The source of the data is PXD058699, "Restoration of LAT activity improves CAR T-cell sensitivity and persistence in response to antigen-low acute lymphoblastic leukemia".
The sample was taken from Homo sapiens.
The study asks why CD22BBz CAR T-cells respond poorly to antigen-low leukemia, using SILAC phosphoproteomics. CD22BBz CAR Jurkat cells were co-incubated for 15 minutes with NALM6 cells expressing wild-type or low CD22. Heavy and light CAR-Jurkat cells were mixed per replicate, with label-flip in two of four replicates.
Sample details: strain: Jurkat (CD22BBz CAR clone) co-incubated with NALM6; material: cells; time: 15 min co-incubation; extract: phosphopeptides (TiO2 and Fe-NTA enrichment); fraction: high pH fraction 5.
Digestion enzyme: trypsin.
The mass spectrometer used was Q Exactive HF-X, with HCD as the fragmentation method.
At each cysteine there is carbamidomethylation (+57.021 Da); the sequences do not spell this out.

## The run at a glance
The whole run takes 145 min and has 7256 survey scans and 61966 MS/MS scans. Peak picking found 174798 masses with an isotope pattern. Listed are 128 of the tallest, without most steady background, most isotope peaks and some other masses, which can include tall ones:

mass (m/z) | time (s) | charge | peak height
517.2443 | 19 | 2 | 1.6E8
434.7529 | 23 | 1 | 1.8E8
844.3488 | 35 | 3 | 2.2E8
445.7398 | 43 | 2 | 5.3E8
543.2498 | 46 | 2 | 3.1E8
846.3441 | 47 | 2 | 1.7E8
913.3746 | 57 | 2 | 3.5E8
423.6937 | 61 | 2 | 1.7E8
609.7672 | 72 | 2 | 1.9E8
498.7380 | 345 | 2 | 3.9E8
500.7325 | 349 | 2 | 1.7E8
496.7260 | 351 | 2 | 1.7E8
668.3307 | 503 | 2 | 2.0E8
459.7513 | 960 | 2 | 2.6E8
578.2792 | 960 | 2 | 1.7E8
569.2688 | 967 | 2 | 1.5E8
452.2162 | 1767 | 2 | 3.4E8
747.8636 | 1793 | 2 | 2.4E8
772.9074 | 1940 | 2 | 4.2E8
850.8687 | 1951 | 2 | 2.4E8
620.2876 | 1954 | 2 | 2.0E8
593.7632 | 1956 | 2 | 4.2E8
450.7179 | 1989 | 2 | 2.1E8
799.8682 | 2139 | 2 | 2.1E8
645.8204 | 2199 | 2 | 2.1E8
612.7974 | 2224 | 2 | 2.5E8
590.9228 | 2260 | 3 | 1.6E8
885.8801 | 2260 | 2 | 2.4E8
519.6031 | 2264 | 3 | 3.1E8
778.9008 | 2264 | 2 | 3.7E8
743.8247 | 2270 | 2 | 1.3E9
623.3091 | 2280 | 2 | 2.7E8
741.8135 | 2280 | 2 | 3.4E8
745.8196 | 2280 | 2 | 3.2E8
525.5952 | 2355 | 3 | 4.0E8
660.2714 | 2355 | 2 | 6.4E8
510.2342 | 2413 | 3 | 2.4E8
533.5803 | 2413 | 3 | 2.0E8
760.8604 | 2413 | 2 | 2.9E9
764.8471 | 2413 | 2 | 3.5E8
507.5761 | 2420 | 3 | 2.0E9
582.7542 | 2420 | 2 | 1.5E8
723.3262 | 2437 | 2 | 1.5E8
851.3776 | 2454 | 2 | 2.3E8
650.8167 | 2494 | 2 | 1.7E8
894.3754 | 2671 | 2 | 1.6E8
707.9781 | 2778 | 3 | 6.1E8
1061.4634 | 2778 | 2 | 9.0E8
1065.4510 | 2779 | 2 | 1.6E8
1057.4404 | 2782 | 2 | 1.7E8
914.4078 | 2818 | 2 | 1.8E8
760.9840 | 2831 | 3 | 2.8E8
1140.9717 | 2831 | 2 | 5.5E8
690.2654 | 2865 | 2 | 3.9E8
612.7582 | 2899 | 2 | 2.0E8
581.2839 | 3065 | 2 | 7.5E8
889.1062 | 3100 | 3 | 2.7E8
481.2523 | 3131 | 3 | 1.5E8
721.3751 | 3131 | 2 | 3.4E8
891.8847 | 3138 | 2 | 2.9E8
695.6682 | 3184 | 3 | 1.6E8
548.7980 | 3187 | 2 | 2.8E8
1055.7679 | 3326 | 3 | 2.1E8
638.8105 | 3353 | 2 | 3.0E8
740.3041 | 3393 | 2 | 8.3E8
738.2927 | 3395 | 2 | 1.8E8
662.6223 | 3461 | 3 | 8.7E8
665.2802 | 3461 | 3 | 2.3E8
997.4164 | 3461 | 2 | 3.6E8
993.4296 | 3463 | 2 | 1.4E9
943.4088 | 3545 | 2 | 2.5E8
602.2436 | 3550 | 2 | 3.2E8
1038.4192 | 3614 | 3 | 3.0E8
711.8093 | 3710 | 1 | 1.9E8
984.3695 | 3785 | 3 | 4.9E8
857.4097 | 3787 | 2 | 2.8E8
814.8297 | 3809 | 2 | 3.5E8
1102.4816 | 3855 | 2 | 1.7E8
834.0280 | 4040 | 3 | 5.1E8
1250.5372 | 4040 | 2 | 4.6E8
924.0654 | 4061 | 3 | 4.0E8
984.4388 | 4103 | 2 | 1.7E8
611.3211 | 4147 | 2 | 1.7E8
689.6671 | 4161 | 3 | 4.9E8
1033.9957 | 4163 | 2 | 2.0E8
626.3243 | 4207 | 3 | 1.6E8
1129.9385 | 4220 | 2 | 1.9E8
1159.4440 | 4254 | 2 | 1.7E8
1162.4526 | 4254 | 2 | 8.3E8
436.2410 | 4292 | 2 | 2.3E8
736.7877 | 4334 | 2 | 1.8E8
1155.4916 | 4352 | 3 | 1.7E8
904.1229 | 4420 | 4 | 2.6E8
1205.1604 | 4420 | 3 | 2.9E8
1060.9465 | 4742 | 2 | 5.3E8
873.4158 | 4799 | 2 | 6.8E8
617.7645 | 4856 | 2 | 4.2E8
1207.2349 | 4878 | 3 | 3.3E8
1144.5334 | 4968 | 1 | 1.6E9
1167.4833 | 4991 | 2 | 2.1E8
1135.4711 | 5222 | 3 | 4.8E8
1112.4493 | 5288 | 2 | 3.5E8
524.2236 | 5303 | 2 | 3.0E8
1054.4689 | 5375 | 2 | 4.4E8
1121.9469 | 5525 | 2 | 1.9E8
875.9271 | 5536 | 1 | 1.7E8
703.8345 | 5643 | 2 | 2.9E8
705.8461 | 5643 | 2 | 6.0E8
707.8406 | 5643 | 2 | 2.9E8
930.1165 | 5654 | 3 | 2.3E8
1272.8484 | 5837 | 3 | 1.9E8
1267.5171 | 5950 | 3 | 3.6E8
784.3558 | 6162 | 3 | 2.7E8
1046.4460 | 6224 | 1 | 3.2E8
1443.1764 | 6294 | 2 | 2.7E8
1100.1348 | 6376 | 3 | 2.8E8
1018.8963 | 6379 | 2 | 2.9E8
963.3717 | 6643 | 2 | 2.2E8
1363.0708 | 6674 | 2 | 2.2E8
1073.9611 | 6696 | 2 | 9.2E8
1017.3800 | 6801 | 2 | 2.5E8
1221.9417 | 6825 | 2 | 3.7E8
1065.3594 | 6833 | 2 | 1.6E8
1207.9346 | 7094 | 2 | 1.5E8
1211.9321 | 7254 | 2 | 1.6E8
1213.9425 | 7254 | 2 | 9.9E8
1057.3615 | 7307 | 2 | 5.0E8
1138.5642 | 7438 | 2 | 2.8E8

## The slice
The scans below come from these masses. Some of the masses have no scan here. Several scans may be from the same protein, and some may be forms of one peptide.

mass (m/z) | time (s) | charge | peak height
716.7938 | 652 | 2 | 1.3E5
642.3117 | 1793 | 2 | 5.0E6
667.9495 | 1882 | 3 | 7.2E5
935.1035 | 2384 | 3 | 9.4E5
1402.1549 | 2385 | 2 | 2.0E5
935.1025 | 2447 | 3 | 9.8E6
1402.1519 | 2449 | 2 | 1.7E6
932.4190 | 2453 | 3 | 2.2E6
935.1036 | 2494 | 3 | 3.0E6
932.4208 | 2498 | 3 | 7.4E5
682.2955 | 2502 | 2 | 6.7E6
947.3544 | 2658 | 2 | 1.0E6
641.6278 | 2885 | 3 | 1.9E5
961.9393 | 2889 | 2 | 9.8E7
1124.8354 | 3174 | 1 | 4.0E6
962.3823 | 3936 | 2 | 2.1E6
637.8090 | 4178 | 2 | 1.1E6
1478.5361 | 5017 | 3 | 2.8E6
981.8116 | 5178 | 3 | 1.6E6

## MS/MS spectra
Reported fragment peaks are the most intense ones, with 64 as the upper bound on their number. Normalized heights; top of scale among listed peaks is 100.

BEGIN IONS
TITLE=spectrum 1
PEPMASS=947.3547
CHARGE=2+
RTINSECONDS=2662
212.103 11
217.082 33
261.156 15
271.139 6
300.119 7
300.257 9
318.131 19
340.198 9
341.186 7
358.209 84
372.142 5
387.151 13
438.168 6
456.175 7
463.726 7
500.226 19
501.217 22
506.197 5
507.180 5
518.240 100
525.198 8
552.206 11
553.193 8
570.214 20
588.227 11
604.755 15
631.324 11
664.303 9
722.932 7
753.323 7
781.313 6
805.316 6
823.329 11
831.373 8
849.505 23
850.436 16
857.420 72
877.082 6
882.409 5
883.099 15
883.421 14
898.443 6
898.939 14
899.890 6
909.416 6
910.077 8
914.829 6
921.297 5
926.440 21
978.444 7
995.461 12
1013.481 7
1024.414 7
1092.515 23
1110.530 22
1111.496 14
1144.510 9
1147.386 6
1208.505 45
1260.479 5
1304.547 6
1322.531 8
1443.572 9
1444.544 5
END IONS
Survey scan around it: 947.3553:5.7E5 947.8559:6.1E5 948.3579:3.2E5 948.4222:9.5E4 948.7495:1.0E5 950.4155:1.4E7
Proposed peptide: SETS[+79.9663]SNPSS[+79.9663]PEICPNK, medium, 65%; else SETSS[+79.9663]NPSS[+79.9663]PEICPNK, very low, 30%
From: Rap1 GTPase-activating protein 2 (RAP1GAP2, Q684P5)
Fragment annotation for the leading candidate:
| m/z | ion |
|---|---|
| 518.240 | y4 |
| 358.209 | y3 |
| 857.420 | y7 |
| 1208.505 | y10 |
| 217.082 | b2 |
| 501.217 | y4-NH3 |
| 1110.530 | y10-H3PO4 |
| 926.440 | y8-H3PO4 |
| 500.226 | y4-H2O |
| 318.131 | b3 |
| 261.156 | y2 |
| 604.755 | y10++ |
| 387.151 | b4-H3PO4 |
| 631.324 | y5 |
| 212.103 | int. NP |
| 588.227 | b6-H3PO4 |
| 340.198 | y3-H2O |
| 463.726 | y8-H3PO4++ |
| 1024.414 | y8 |
| 300.119 | b3-H2O |
| 341.186 | y3-NH3 |
| 1013.481 | y9-H3PO4 |

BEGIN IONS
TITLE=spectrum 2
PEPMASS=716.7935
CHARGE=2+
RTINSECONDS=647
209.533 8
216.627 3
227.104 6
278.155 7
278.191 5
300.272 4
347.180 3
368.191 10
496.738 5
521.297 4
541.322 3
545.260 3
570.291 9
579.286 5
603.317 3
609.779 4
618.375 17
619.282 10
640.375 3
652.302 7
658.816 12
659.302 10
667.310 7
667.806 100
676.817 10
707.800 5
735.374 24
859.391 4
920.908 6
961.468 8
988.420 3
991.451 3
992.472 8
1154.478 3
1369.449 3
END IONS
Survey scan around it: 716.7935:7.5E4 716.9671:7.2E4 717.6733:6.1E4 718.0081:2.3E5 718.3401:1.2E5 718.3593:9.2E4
Proposed peptide: R[+6.0201]DS[+79.9663]EEEFGSER[+6.0201], medium, 75%; else something else, very low, 25%
From: Chromodomain-helicase-DNA-binding protein 3 (CHD3, Q12873), if the peptide is right
Fragment annotation:
| m/z | ion |
|---|---|
| 667.806 | precursor-H3PO4++ |
| 278.155 | b2 |
| 707.800 | precursor-H2O++ |
| 859.391 | y7 |
| 347.180 | b3-H3PO4 |
| 1154.478 | b10-H3PO4 |
| 988.420 | y8 |

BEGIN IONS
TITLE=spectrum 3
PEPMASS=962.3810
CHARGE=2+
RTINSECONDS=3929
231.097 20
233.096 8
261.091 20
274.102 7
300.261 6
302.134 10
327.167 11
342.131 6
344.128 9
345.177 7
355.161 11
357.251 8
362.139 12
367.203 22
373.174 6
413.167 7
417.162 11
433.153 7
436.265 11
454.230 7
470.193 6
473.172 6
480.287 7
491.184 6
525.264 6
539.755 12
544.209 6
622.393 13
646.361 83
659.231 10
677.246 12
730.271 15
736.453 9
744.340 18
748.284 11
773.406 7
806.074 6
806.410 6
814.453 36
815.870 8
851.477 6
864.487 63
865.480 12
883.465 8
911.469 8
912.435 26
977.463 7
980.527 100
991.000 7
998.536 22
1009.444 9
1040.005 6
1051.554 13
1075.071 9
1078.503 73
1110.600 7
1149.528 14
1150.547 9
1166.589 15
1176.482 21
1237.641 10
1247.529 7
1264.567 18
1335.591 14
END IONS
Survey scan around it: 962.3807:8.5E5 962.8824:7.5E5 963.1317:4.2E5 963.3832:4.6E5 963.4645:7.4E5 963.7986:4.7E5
Proposed peptide: METEADAPS[+79.9663]PAPS[+79.9663]LGER[+6.0201], high, 99%
From: Chromodomain-helicase-DNA-binding protein 3 (CHD3, Q12873)
Fragment annotation:
| m/z | ion |
|---|---|
| 646.361 | y6-H3PO4 |
| 1078.503 | y10-H3PO4 |
| 814.453 | y8-H3PO4 |
| 912.435 | y8 |
| 367.203 | y3 |
| 1176.482 | y10 |
| 261.091 | b2 |
| 231.097 | int. ET |
| 744.340 | y6 |
| 1264.567 | y12-H3PO4 |
| 730.271 | b7-H2O |
| 677.246 | b6 |
| 539.755 | y10-H3PO4++ |
| 362.139 | b3 |
| 748.284 | b7 |
| 355.161 | int. ADAP |
| 417.162 | int. TEAD |
| 659.231 | b6-H2O |
| 302.134 | int. TEA |
| 344.128 | b3-H2O |
| 233.096 | a2 |
| 480.287 | y4 |
| 1247.529 | y11 |
| 473.172 | b4-H2O |
| 544.209 | b5-H2O |
| 491.184 | b4 |

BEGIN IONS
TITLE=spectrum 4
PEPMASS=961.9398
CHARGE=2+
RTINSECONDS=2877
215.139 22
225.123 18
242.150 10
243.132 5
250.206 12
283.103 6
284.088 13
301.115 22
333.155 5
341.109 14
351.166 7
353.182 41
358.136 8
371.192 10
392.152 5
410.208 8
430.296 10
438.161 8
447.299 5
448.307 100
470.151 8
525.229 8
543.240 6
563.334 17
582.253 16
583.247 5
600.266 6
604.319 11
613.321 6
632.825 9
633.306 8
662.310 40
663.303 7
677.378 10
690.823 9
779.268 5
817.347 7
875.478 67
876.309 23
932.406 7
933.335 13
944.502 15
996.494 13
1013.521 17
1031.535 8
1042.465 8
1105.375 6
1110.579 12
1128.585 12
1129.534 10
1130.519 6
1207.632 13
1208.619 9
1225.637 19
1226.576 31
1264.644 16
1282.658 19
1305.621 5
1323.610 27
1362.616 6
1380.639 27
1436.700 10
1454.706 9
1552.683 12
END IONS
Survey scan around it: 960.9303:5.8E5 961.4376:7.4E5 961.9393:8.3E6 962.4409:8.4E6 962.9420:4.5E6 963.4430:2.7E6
Proposed peptide: ELQGDGPPSS[+79.9663]PTNDPTVK[+4.0251], high, 98%
From: Chromodomain-helicase-DNA-binding protein 3 (CHD3, Q12873)
Fragment annotation:
| m/z | ion |
|---|---|
| 448.307 | y4 |
| 875.478 | y8 |
| 353.182 | b3-H2O |
| 662.310 | y12++ |
| 1226.576 | y11 |
| 1323.610 | y12 |
| 1380.639 | y13 |
| 215.139 | a2 |
| 301.115 | int. QGD |
| 1225.637 | y12-H3PO4 |
| 1282.658 | y13-H3PO4 |
| 225.123 | b2-H2O |
| 563.334 | y5 |
| 582.253 | b6-H2O |
| 944.502 | y9-H3PO4 |
| 250.206 | y2 |
| 1128.585 | y11-H3PO4 |
| 1552.683 | y15 |
| 430.296 | y4-H2O |
| 371.192 | b3 |
| 677.378 | y6 |
| 242.150 | int. LQ |
| 1454.706 | y15-H3PO4 |
| 690.823 | y13++ |
| 1031.535 | y10-H3PO4 |
| 358.136 | int. QGDG |
| 525.229 | b5-H2O |
| 410.208 | b4-H2O |
| 1042.465 | y9 |
| 543.240 | b5 |
| 600.266 | b6 |
| 1362.616 | y13-H2O |
| 613.321 | y12-H3PO4++ |
| 243.132 | b2 |
| 1305.621 | y12-H2O |

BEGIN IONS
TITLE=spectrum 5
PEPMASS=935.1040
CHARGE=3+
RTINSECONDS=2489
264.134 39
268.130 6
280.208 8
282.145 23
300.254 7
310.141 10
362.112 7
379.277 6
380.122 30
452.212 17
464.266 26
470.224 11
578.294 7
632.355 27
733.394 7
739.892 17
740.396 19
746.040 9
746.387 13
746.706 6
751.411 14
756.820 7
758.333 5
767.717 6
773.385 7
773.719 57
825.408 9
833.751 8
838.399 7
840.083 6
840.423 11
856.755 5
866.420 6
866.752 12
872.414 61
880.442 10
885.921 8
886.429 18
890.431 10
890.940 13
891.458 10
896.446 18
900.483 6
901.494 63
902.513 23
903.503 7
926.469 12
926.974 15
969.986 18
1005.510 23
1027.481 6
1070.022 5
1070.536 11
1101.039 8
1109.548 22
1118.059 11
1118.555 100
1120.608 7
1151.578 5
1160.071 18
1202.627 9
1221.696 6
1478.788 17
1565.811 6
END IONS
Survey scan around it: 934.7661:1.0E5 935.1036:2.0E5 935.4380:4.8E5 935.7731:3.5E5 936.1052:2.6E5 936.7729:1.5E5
Proposed peptide: TSPTT[+79.9663]PEASATNSPCTSK[+4.0251]PATPAPSEK[+4.0251], medium, 65%; else TS[+79.9663]PTTPEASATNSPCTSK[+4.0251]PATPAPSEK[+4.0251], very low, 30%
From: Chromodomain-helicase-DNA-binding protein 3 (CHD3, Q12873)
Fragment annotation for the leading candidate:
| m/z | ion |
|---|---|
| 1118.555 | y22++ |
| 901.494 | y9 |
| 872.414 | y25+++ |
| 380.122 | int. PTT[+79.9663] |
| 632.355 | y6 |
| 464.266 | y4 |
| 1005.510 | y20++ |
| 1109.548 | y22-H2O++ |
| 740.396 | y14++ iso1 |
| 1160.071 | y23-H3PO4++ |
| 969.986 | y19++ |
| 739.892 | y14++ |
| 1478.788 | y14 |
| 926.974 | y18++ iso1 |
| 890.940 | y17++ |
| 926.469 | y18++ |
| 840.423 | y16++ |
| 470.224 | b5-H3PO4 |
| 362.112 | int. PTT[+79.9663]-H2O |
| 578.294 | int. PCTSK[+4.0251] |
| 733.394 | y7 |
| 1221.696 | y12 |
| 1565.811 | y15 |
| 268.130 | b3-H2O |
| 1070.022 | y21++ |

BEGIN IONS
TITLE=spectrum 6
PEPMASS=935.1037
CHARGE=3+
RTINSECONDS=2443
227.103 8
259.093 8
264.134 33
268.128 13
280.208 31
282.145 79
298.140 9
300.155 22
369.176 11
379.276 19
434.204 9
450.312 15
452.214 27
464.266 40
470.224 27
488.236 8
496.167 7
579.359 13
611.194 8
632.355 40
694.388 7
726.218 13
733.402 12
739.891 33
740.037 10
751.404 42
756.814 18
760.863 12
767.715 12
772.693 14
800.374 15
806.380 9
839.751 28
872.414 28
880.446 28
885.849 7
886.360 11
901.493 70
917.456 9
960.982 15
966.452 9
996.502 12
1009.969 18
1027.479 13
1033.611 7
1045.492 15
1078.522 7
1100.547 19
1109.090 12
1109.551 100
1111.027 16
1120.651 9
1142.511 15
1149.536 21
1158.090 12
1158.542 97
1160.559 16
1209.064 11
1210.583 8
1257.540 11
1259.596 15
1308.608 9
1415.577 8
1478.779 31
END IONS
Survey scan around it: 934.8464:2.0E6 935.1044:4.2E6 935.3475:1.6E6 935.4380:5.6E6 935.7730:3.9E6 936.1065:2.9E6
Proposed peptide: TSPTTPEASAT[+79.9663]NSPCTSK[+4.0251]PATPAPSEK[+4.0251], low, 60%; else TSPTTPEASATNS[+79.9663]PCTSK[+4.0251]PATPAPSEK[+4.0251], very low, 20%; else TSPTTPEAS[+79.9663]ATNSPCTSK[+4.0251]PATPAPSEK[+4.0251], very low, 15%
From: Chromodomain-helicase-DNA-binding protein 3 (CHD3, Q12873)
Fragment annotation for the leading candidate:
| m/z | ion |
|---|---|
| 1109.551 | y22-H3PO4++ |
| 1158.542 | y22++ |
| 282.145 | int. PTT-H2O |
| 901.493 | y9 |
| 632.355 | y6 |
| 464.266 | y4 |
| 739.891 | y14++ |
| 1478.779 | y14 |
| 872.414 | y25+++ |
| 470.224 | b5-H2O |
| 300.155 | int. PTT |
| 1149.536 | y22-H2O++ |
| 1009.969 | y19++ |
| 1045.492 | y20++ |
| 960.982 | y19-H3PO4++ |
| 1259.596 | y24++ |
| 268.128 | b3-H2O |
| 996.502 | y20-H3PO4++ |
| 733.402 | y7 |
| 1209.064 | y23++ |
| 369.176 | b4-H2O |
| 966.452 | y18++ |
| 298.140 | int. PEA |
| 1120.651 | y11 |
| 917.456 | y18-H3PO4++ |
| 227.103 | int. PE |
| 1210.583 | y24-H3PO4++ |
| 488.236 | b5 |
| 1033.611 | y10 |

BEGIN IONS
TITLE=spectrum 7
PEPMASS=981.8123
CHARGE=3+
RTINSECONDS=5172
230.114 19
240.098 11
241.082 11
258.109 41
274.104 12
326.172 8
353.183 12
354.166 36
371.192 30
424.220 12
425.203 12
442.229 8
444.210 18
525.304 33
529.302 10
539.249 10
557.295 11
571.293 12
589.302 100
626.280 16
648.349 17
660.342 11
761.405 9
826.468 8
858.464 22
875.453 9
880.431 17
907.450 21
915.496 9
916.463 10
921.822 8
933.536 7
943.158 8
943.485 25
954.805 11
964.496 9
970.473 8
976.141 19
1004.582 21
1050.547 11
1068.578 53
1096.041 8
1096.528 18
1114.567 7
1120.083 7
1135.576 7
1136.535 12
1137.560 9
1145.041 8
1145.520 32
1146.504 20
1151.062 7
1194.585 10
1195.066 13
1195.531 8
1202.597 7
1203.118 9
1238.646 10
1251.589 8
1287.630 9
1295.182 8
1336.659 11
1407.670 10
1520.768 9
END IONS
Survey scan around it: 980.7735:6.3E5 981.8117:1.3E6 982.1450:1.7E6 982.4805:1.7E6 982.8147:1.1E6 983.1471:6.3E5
Proposed peptide: QELANSSDATLPDRPLS[+79.9663]PPLTAPPTM[+15.9949]K, fairly high, 90%
From: Rap1 GTPase-activating protein 2 (RAP1GAP2, Q684P5)
Fragment annotation:
| m/z | ion |
|---|---|
| 589.302 | y5 |
| 1068.578 | y10 |
| 258.109 | b2 |
| 354.166 | b3-NH3 |
| 525.304 | y5-CH4SO |
| 371.192 | b3 |
| 858.464 | y16-H3PO4++ |
| 1004.582 | y10-CH4SO |
| 907.450 | y16++ |
| 230.114 | a2 |
| 976.141 | precursor-NH3+++ |
| 626.280 | b6-NH3 |
| 274.104 | int. SDA |
| 425.203 | b4-NH3 |
| 353.183 | b3-H2O |
| 424.220 | b4-H2O |
| 571.293 | y5-H2O |
| 240.098 | b2-H2O |
| 241.082 | b2-NH3 |
| 660.342 | y6 |
| 539.249 | b5-NH3 |
| 1194.585 | y22++ |
| 875.453 | y16-CH4SO++ |
| 442.229 | b4 |
| 326.172 | int. LPD |
| 1251.589 | y23++ |
| 1151.062 | y21++ |

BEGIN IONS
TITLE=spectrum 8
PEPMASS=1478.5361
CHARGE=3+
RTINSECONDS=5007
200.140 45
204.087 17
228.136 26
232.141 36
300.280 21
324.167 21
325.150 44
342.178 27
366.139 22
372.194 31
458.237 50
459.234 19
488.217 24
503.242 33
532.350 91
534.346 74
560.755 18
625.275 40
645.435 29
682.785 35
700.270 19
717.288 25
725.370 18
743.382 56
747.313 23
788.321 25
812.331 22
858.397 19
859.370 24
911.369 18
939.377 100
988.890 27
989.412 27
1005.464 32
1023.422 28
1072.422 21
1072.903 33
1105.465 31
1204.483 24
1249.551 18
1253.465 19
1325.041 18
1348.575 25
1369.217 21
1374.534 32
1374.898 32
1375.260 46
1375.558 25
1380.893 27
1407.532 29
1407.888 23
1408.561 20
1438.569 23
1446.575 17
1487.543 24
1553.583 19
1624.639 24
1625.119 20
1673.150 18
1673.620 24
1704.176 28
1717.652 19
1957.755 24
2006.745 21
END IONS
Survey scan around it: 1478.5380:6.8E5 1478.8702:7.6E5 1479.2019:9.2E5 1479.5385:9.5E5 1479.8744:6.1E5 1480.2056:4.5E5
Proposed peptide: QVNYNDAAQEDQDNQS[+79.9663]EYS[+79.9663]VGS[+79.9663]EEEDEDFDERPEGR, medium, 65%; else QVNYNDAAQEDQDNQSEY[+79.9663]S[+79.9663]VGS[+79.9663]EEEDEDFDERPEGR, very low, 15%; else QVNYNDAAQEDQDNQS[+79.9663]EY[+79.9663]SVGS[+79.9663]EEEDEDFDERPEGR, very low, 10%
From: Chromodomain-helicase-DNA-binding protein 3 (CHD3, Q12873)
Fragment annotation for the leading candidate:
| m/z | ion |
|---|---|
| 939.377 | y16-H3PO4++ |
| 743.382 | y6 |
| 458.237 | y4 |
| 200.140 | a2 |
| 325.150 | b3-NH3 |
| 625.275 | y10++ |
| 232.141 | y2 |
| 682.785 | y11++ |
| 503.242 | y8++ |
| 1005.464 | y8 |
| 372.194 | y6++ |
| 342.178 | b3 |
| 228.136 | b2 |
| 788.321 | b7-NH3 |
| 717.288 | b6-NH3 |
| 488.217 | b4-NH3 |
| 859.370 | b8-NH3 |
| 747.313 | y12++ |
| 1072.422 | y18-H3PO4++ |
| 324.167 | b3-H2O |
| 858.397 | y7 |
| 560.755 | y9++ |
| 1249.551 | y10 |
| 725.370 | y6-H2O |

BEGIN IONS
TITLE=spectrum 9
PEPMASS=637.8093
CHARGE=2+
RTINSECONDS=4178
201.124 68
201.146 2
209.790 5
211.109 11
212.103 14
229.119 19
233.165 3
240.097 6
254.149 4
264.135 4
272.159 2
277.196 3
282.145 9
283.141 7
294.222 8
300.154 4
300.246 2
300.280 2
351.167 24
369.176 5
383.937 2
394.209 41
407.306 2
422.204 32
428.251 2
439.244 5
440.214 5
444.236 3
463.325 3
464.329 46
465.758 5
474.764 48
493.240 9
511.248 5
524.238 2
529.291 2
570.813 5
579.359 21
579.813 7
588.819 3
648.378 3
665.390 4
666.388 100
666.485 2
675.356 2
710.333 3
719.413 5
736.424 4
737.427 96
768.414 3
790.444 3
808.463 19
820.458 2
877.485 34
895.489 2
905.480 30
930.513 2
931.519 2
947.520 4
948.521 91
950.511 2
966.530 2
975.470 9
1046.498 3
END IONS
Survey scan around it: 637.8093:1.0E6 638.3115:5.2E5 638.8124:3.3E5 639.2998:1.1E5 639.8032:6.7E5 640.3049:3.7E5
Proposed peptide: EVAS[+79.9663]AASDGLLR[+6.0201], high, 99%
From: Pleckstrin homology domain-containing family O member 2 (PLEKHO2, Q8TD55)
Fragment annotation:
| m/z | ion |
|---|---|
| 666.388 | y6 |
| 737.427 | y7 |
| 948.521 | y10-H3PO4 |
| 201.124 | a2 |
| 474.764 | y10-H3PO4++ |
| 464.329 | y4 |
| 877.485 | y9-H3PO4 |
| 579.359 | y5 |
| 808.463 | y8 |
| 229.119 | b2 |
| 211.109 | b2-H2O |
| 282.145 | b3-H2O |
| 975.470 | y9 |
| 294.222 | y2 |
| 369.176 | b4-H3PO4 |
| 440.214 | b5-H3PO4 |
| 719.413 | y7-H2O |
| 439.244 | y9-H3PO4++ |
| 511.248 | b6-H3PO4 |
| 300.154 | b3 |
| 588.819 | precursor-H3PO4++ |
| 1046.498 | y10 |
| 648.378 | y6-H2O |
| 277.196 | y2-NH3 |
| 407.306 | y3 |
| 272.159 | a3 |

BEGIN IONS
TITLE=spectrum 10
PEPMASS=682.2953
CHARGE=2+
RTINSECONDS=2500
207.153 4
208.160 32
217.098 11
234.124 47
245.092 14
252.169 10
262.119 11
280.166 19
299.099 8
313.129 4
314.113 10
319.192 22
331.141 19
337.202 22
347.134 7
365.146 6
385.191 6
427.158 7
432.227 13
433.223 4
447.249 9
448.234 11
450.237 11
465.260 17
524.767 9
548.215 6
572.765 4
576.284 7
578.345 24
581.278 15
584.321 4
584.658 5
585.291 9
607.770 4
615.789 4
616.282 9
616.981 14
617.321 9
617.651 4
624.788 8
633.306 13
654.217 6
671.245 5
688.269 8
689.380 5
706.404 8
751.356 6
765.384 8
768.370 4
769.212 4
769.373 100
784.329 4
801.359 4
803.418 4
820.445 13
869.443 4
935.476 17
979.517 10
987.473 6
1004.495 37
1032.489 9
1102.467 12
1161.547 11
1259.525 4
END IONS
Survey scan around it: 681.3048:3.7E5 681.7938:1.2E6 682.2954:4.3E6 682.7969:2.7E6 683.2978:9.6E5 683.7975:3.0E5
Proposed peptide: NFS[+79.9663]DNQLQEGK[+4.0251], high, 99%
From: Transgelin-2 (TAGLN2, P37802)
Fragment annotation:
| m/z | ion |
|---|---|
| 234.124 | a2 |
| 1004.495 | y9-H3PO4 |
| 208.160 | y2 |
| 578.345 | y5 |
| 337.202 | y3 |
| 319.192 | y3-H2O |
| 331.141 | b3-H3PO4 |
| 935.476 | y8 |
| 465.260 | y4 |
| 245.092 | b2-NH3 |
| 820.445 | y7 |
| 633.306 | precursor-H3PO4++ |
| 1102.467 | y9 |
| 448.234 | y4-NH3 |
| 262.119 | b2 |
| 447.249 | y4-H2O |
| 688.269 | b6-H3PO4 |
| 706.404 | y6 |
| 576.284 | y10-H3PO4++ |
| 689.380 | y6-NH3 |
| 801.359 | b7-H3PO4 |
| 803.418 | y7-NH3 |
| 769.212 | b6-NH3 |

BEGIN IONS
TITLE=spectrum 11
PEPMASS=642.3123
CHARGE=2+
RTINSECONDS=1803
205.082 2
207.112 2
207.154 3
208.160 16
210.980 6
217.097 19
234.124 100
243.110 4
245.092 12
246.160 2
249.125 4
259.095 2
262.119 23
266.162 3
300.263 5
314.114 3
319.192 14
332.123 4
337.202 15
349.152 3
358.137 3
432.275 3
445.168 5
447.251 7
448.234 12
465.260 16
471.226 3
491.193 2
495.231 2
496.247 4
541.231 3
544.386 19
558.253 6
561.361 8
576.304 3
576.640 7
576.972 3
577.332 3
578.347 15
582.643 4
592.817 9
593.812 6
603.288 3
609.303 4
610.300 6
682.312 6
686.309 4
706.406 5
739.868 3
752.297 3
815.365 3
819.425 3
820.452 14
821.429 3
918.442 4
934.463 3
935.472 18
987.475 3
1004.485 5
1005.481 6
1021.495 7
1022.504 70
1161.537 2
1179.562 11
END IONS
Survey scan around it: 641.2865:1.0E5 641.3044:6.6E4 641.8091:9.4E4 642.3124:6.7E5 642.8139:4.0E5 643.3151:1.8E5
Compared with scan 10, this peptide measures about 79.97 Da lighter. Shared peaks include scan 10's b2, y2, y3, y4, y5, y6, y7 and y8. Shifted by that mass: that scan's y9 to 1022.504.
Proposed peptide: NFSDNQLQEGK[+4.0251], high, 99%
From: Transgelin-2 (TAGLN2, P37802)
Fragment annotation:
| m/z | ion |
|---|---|
| 234.124 | a2 |
| 1022.504 | y9 |
| 262.119 | b2 |
| 935.472 | y8 |
| 208.160 | y2 |
| 465.260 | y4 |
| 578.347 | y5 |
| 337.202 | y3 |
| 820.452 | y7 |
| 319.192 | y3-H2O |
| 448.234 | y4-NH3 |
| 245.092 | b2-NH3 |
| 447.251 | y4-H2O |
| 1005.481 | y9-NH3 |
| 1004.485 | y9-H2O |
| 706.406 | y6 |
| 445.168 | int. SDNQ |
| 243.110 | int. NQ |
| 918.442 | y8-NH3 |
| 332.123 | b3-NH3 |
| 358.137 | int. DNQ |
| 349.152 | b3 |

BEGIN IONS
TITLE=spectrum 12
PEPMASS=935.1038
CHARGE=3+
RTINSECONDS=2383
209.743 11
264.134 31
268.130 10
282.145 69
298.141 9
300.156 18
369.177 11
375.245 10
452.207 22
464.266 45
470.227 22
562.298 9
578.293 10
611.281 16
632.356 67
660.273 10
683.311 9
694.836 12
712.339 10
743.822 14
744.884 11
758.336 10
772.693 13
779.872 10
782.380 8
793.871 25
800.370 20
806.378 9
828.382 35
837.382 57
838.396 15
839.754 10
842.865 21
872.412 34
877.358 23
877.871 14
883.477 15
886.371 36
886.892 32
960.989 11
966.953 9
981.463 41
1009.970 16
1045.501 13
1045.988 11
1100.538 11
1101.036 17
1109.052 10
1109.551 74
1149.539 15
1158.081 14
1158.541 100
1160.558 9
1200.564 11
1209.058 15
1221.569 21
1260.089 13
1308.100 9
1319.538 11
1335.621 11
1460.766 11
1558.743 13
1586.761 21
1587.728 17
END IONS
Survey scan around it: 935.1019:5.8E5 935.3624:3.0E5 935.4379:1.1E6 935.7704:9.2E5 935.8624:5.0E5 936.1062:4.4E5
Proposed peptide: TSPTTPEASATNSPCTSK[+4.0251]PAT[+79.9663]PAPSEK[+4.0251], fairly high, 90%
From: Chromodomain-helicase-DNA-binding protein 3 (CHD3, Q12873)
Fragment annotation:
| m/z | ion |
|---|---|
| 1158.541 | b12 |
| 1109.551 | y22-H3PO4++ |
| 282.145 | int. PTT-H2O |
| 632.356 | y6 |
| 464.266 | y4 |
| 981.463 | y9 |
| 872.412 | b9 |
| 470.227 | b5-H2O |
| 300.156 | int. PTT |
| 1009.970 | y19++ |
| 1149.539 | y22-H2O++ |
| 883.477 | y9-H3PO4 |
| 1209.058 | y23++ |
| 1558.743 | y14 |
| 1045.501 | y20++ |
| 1460.766 | y14-H3PO4 |
| 1200.564 | y23-NH3++ |
| 960.989 | y19-H3PO4++ |
| 369.177 | b4-H2O |
| 578.293 | int. PCTSK[+4.0251] |
| 779.872 | y14++ |
| 268.130 | b3-H2O |
| 298.141 | int. PEA |
| 1308.100 | y25++ |

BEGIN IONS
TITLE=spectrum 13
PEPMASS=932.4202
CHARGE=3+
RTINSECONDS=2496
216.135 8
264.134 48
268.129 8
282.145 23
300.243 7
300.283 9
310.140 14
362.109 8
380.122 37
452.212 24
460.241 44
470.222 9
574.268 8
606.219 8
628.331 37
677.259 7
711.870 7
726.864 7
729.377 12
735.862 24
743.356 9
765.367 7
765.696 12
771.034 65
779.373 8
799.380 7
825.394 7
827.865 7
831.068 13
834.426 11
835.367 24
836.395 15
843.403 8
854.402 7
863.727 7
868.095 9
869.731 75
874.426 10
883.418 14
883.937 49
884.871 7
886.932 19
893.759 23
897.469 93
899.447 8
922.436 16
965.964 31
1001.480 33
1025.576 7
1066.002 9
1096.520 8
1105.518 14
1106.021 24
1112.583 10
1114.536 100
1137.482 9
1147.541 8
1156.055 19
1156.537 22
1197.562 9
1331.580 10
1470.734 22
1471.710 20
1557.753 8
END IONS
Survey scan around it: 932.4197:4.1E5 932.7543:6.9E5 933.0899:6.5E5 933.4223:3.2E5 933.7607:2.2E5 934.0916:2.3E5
Proposed peptide: TS[+79.9663]PTTPEASATNSPCTSKPATPAPSEK, low, 45%; else TSPTT[+79.9663]PEASATNSPCTSKPATPAPSEK, low, 40%; else T[+79.9663]SPTTPEASATNSPCTSKPATPAPSEK, very low, 10%
From: Chromodomain-helicase-DNA-binding protein 3 (CHD3, Q12873)
Fragment annotation for the leading candidate:
| m/z | ion |
|---|---|
| 1114.536 | y22++ |
| 897.469 | y9 |
| 460.241 | y4 |
| 628.331 | y6 |
| 1001.480 | y20++ |
| 965.964 | y19++ |
| 735.862 | y14++ |
| 1106.021 | y22-NH3++ |
| 1470.734 | y14 |
| 1156.537 | y23-NH3++ |
| 1156.055 | y23-H2O++ |
| 886.932 | y17++ |
| 922.436 | y18++ |
| 836.395 | y16++ |
| 1105.518 | y22-H2O++ |
| 729.377 | y7 |
| 1112.583 | y11 |
| 1066.002 | y21++ |
| 470.222 | b5-H3PO4 |
| 1557.753 | y15 |
| 268.129 | b3-H3PO4 |
| 216.135 | int. SK |
| 574.268 | int. PCTSK |
| 779.373 | y15++ |
| 1025.576 | y10 |
| 726.864 | y14-H2O++ |
| 854.402 | b9-H3PO4 |

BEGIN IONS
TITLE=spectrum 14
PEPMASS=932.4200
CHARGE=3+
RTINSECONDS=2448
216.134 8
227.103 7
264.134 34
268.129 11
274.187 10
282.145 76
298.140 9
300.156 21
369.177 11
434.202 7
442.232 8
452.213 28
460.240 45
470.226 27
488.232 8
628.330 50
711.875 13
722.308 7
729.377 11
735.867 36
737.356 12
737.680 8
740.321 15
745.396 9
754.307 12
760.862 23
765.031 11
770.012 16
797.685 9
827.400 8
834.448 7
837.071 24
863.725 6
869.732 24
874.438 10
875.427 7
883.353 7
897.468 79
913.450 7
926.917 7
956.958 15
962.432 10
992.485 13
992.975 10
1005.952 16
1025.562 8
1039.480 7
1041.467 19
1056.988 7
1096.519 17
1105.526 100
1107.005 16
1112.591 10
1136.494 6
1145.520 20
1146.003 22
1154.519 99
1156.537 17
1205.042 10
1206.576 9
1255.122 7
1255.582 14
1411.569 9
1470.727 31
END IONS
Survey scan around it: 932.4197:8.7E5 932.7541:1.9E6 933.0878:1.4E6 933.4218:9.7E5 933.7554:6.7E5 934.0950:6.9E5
Relative to scan 12, this peptide measures about 8.05 Da lighter. Shifted by that mass, divided by the ion's charge: scan 12's y19++ to 1005.952, y20++ to 1041.467, y23++ to 1205.042.
Proposed peptide: TSPTTPEASATNS[+79.9663]PCTSKPATPAPSEK, fairly high, 95%
From: Chromodomain-helicase-DNA-binding protein 3 (CHD3, Q12873)
Fragment annotation:
| m/z | ion |
|---|---|
| 1105.526 | y22-H3PO4++ |
| 1154.519 | y22++ |
| 897.468 | y9 |
| 282.145 | int. PTT-H2O |
| 628.330 | y6 |
| 460.240 | y4 |
| 735.867 | y14++ |
| 1470.727 | y14 |
| 470.226 | b5-H2O |
| 869.732 | y25+++ |
| 1146.003 | y22-NH3++ |
| 300.156 | int. PTT |
| 1145.520 | y22-H2O++ |
| 1041.467 | y20++ |
| 1005.952 | y19++ |
| 956.958 | y19-H3PO4++ |
| 992.485 | y20-H3PO4++ |
| 729.377 | y7 |
| 268.129 | b3-H2O |
| 369.177 | b4-H2O |
| 1205.042 | y23++ |
| 1112.591 | y11 |
| 962.432 | y18++ |
| 1206.576 | y24-H3PO4++ |
| 298.140 | int. PEA |
| 216.134 | int. SK |
| 1025.562 | y10 |
| 488.232 | b5 |
| 442.232 | y4-H2O |
| 827.400 | y16-H3PO4++ |
| 1056.988 | y21-H3PO4++ |
| 913.450 | y18-H3PO4++ |
| 227.103 | int. PE |
| 926.917 | y17++ |

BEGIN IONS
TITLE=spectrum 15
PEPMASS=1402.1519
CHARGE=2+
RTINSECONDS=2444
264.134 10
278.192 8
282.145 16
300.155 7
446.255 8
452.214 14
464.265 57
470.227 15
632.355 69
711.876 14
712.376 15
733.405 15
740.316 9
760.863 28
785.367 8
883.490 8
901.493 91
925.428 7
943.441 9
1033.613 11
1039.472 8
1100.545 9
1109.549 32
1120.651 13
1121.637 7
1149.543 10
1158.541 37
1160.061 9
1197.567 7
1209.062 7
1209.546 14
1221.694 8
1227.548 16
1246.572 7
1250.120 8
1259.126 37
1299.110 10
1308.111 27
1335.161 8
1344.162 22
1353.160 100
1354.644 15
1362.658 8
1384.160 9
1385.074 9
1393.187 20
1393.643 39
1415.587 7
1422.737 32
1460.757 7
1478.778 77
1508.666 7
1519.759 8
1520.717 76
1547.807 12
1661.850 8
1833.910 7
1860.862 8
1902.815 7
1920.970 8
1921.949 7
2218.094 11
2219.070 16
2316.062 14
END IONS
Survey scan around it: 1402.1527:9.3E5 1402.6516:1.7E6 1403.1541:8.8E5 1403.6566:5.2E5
Same neutral mass as scan 12, in a different charge state. A modification may sit on another residue here, which would move the fragments between the two sites. Recurring here: scan 12's y4, y6, y23++ and y25++.
Proposed peptide: TSPTTPEASATNS[+79.9663]PCTSK[+4.0251]PATPAPSEK[+4.0251], fairly high, 95%
From: Chromodomain-helicase-DNA-binding protein 3 (CHD3, Q12873)
Fragment annotation:
| m/z | ion |
|---|---|
| 1353.160 | precursor-H3PO4++ |
| 901.493 | y9 |
| 1478.778 | y14 |
| 632.355 | y6 |
| 464.265 | y4 |
| 1393.643 | precursor-NH3++ |
| 1259.126 | y25-H3PO4++ |
| 1109.549 | y22-H3PO4++ |
| 1308.111 | y25++ |
| 282.145 | int. PTT-H2O |
| 1227.548 | b13-H3PO4 |
| 733.405 | y7 |
| 470.227 | b5-H2O |
| 2316.062 | y22 |
| 1120.651 | y11 |
| 1547.807 | y15-H3PO4 |
| 2218.094 | y22-H3PO4 |
| 1033.613 | y10 |
| 1299.110 | y25-H2O++ |
| 943.441 | b10 |
| 785.367 | b8 |
| 1221.694 | y12 |
| 883.490 | y9-H2O |
| 1920.970 | y19-H3PO4 |
| 1661.850 | y16-H3PO4 |
| 1860.862 | y17 |
| 446.255 | y4-H2O |
| 1209.062 | y23++ |
| 925.428 | b10-H2O |
| 1460.757 | y14-H2O |
| 300.155 | int. PTT |
| 1902.815 | b18 |

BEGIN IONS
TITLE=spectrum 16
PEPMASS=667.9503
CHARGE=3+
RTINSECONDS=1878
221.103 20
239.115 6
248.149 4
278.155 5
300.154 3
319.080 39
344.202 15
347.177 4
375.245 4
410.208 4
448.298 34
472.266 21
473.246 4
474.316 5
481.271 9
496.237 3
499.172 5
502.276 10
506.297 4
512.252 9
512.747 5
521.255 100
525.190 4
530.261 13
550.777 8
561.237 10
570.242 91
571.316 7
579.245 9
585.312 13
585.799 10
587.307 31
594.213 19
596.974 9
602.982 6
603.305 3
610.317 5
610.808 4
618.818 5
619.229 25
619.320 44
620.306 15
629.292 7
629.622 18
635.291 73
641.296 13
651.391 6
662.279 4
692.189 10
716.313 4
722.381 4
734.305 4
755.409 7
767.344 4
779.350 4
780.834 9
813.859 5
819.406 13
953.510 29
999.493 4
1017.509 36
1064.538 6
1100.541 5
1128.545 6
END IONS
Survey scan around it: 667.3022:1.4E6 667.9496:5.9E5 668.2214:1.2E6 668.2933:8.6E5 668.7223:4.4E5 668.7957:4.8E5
Proposed peptide: R[+6.0201]DS[+79.9663]EEEFGSER[+6.0201]DEYR[+6.0201], medium, 80%; else something else, very low, 20%
From: Chromodomain-helicase-DNA-binding protein 3 (CHD3, Q12873), if the peptide is right
Fragment annotation:
| m/z | ion |
|---|---|
| 635.291 | precursor-H3PO4+++ |
| 344.202 | y2 |
| 641.296 | y10-H2O++ |
| 512.252 | y8++ |
| 780.834 | b13-H3PO4++ |
| 278.155 | b2 |
| 813.859 | y13-H3PO4++ |
| 779.350 | y12++ |
| 473.246 | y3 |
| 734.305 | b6-H3PO4 |
| 716.313 | b12-H3PO4++ |
| 662.279 | precursor-NH3+++ |
| 347.177 | b3-H3PO4 |

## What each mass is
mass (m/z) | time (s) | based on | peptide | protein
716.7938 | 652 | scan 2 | R[+6.0201]DS[+79.9663]EEEFGSER[+6.0201] (uncertain) | CHD3, if the peptide is right
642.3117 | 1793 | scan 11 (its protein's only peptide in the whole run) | NFSDNQLQEGK[+4.0251] | TAGLN2 (rests on one peptide)
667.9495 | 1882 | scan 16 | R[+6.0201]DS[+79.9663]EEEFGSER[+6.0201]DEYR[+6.0201] (uncertain) | CHD3, if the peptide is right
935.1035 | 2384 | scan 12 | TSPTTPEASATNSPCTSK[+4.0251]PAT[+79.9663]PAPSEK[+4.0251] | CHD3
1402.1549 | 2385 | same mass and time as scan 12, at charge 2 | TSPTTPEASATNSPCTSK[+4.0251]PAT[+79.9663]PAPSEK[+4.0251] | CHD3
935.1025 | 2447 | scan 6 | TSPTTPEASAT[+79.9663]NSPCTSK[+4.0251]PATPAPSEK[+4.0251] (site uncertain) | CHD3
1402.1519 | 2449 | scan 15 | TSPTTPEASATNS[+79.9663]PCTSK[+4.0251]PATPAPSEK[+4.0251] | CHD3
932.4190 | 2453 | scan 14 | TSPTTPEASATNS[+79.9663]PCTSKPATPAPSEK | CHD3
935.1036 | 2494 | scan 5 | TSPTT[+79.9663]PEASATNSPCTSK[+4.0251]PATPAPSEK[+4.0251] (site uncertain) | CHD3
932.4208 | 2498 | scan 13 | TS[+79.9663]PTTPEASATNSPCTSKPATPAPSEK (site uncertain) | CHD3
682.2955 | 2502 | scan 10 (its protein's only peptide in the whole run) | NFS[+79.9663]DNQLQEGK[+4.0251] | TAGLN2 (rests on one peptide)
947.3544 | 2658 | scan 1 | SETS[+79.9663]SNPSS[+79.9663]PEICPNK (site uncertain) | RAP1GAP2
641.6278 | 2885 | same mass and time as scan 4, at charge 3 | ELQGDGPPSS[+79.9663]PTNDPTVK[+4.0251] | CHD3
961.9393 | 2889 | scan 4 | ELQGDGPPSS[+79.9663]PTNDPTVK[+4.0251] | CHD3
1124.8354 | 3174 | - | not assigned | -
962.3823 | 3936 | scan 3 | METEADAPS[+79.9663]PAPS[+79.9663]LGER[+6.0201] | CHD3
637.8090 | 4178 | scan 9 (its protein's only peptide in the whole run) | EVAS[+79.9663]AASDGLLR[+6.0201] | PLEKHO2 (rests on one peptide)
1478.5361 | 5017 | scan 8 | QVNYNDAAQEDQDNQS[+79.9663]EYS[+79.9663]VGS[+79.9663]EEEDEDFDERPEGR (site uncertain) | CHD3
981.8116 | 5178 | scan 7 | QELANSSDATLPDRPLS[+79.9663]PPLTAPPTM[+15.9949]K | RAP1GAP2

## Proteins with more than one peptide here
- Scans 1 and 7: 2 peptides of Rap1 GTPase-activating protein 2 (RAP1GAP2, Q684P5). These scans cover residues 29-55 and 605-620 of its 730 residues.
- Scans 3, 4, 5, 6, 8, 12, 13, 14 and 15: 4 peptides of Chromodomain-helicase-DNA-binding protein 3 (CHD3, Q12873). These scans cover residues 704-721, 1346-1381, 1537-1563 and 1593-1609 of its 2000 residues. Scans 2 and 16 may belong here too.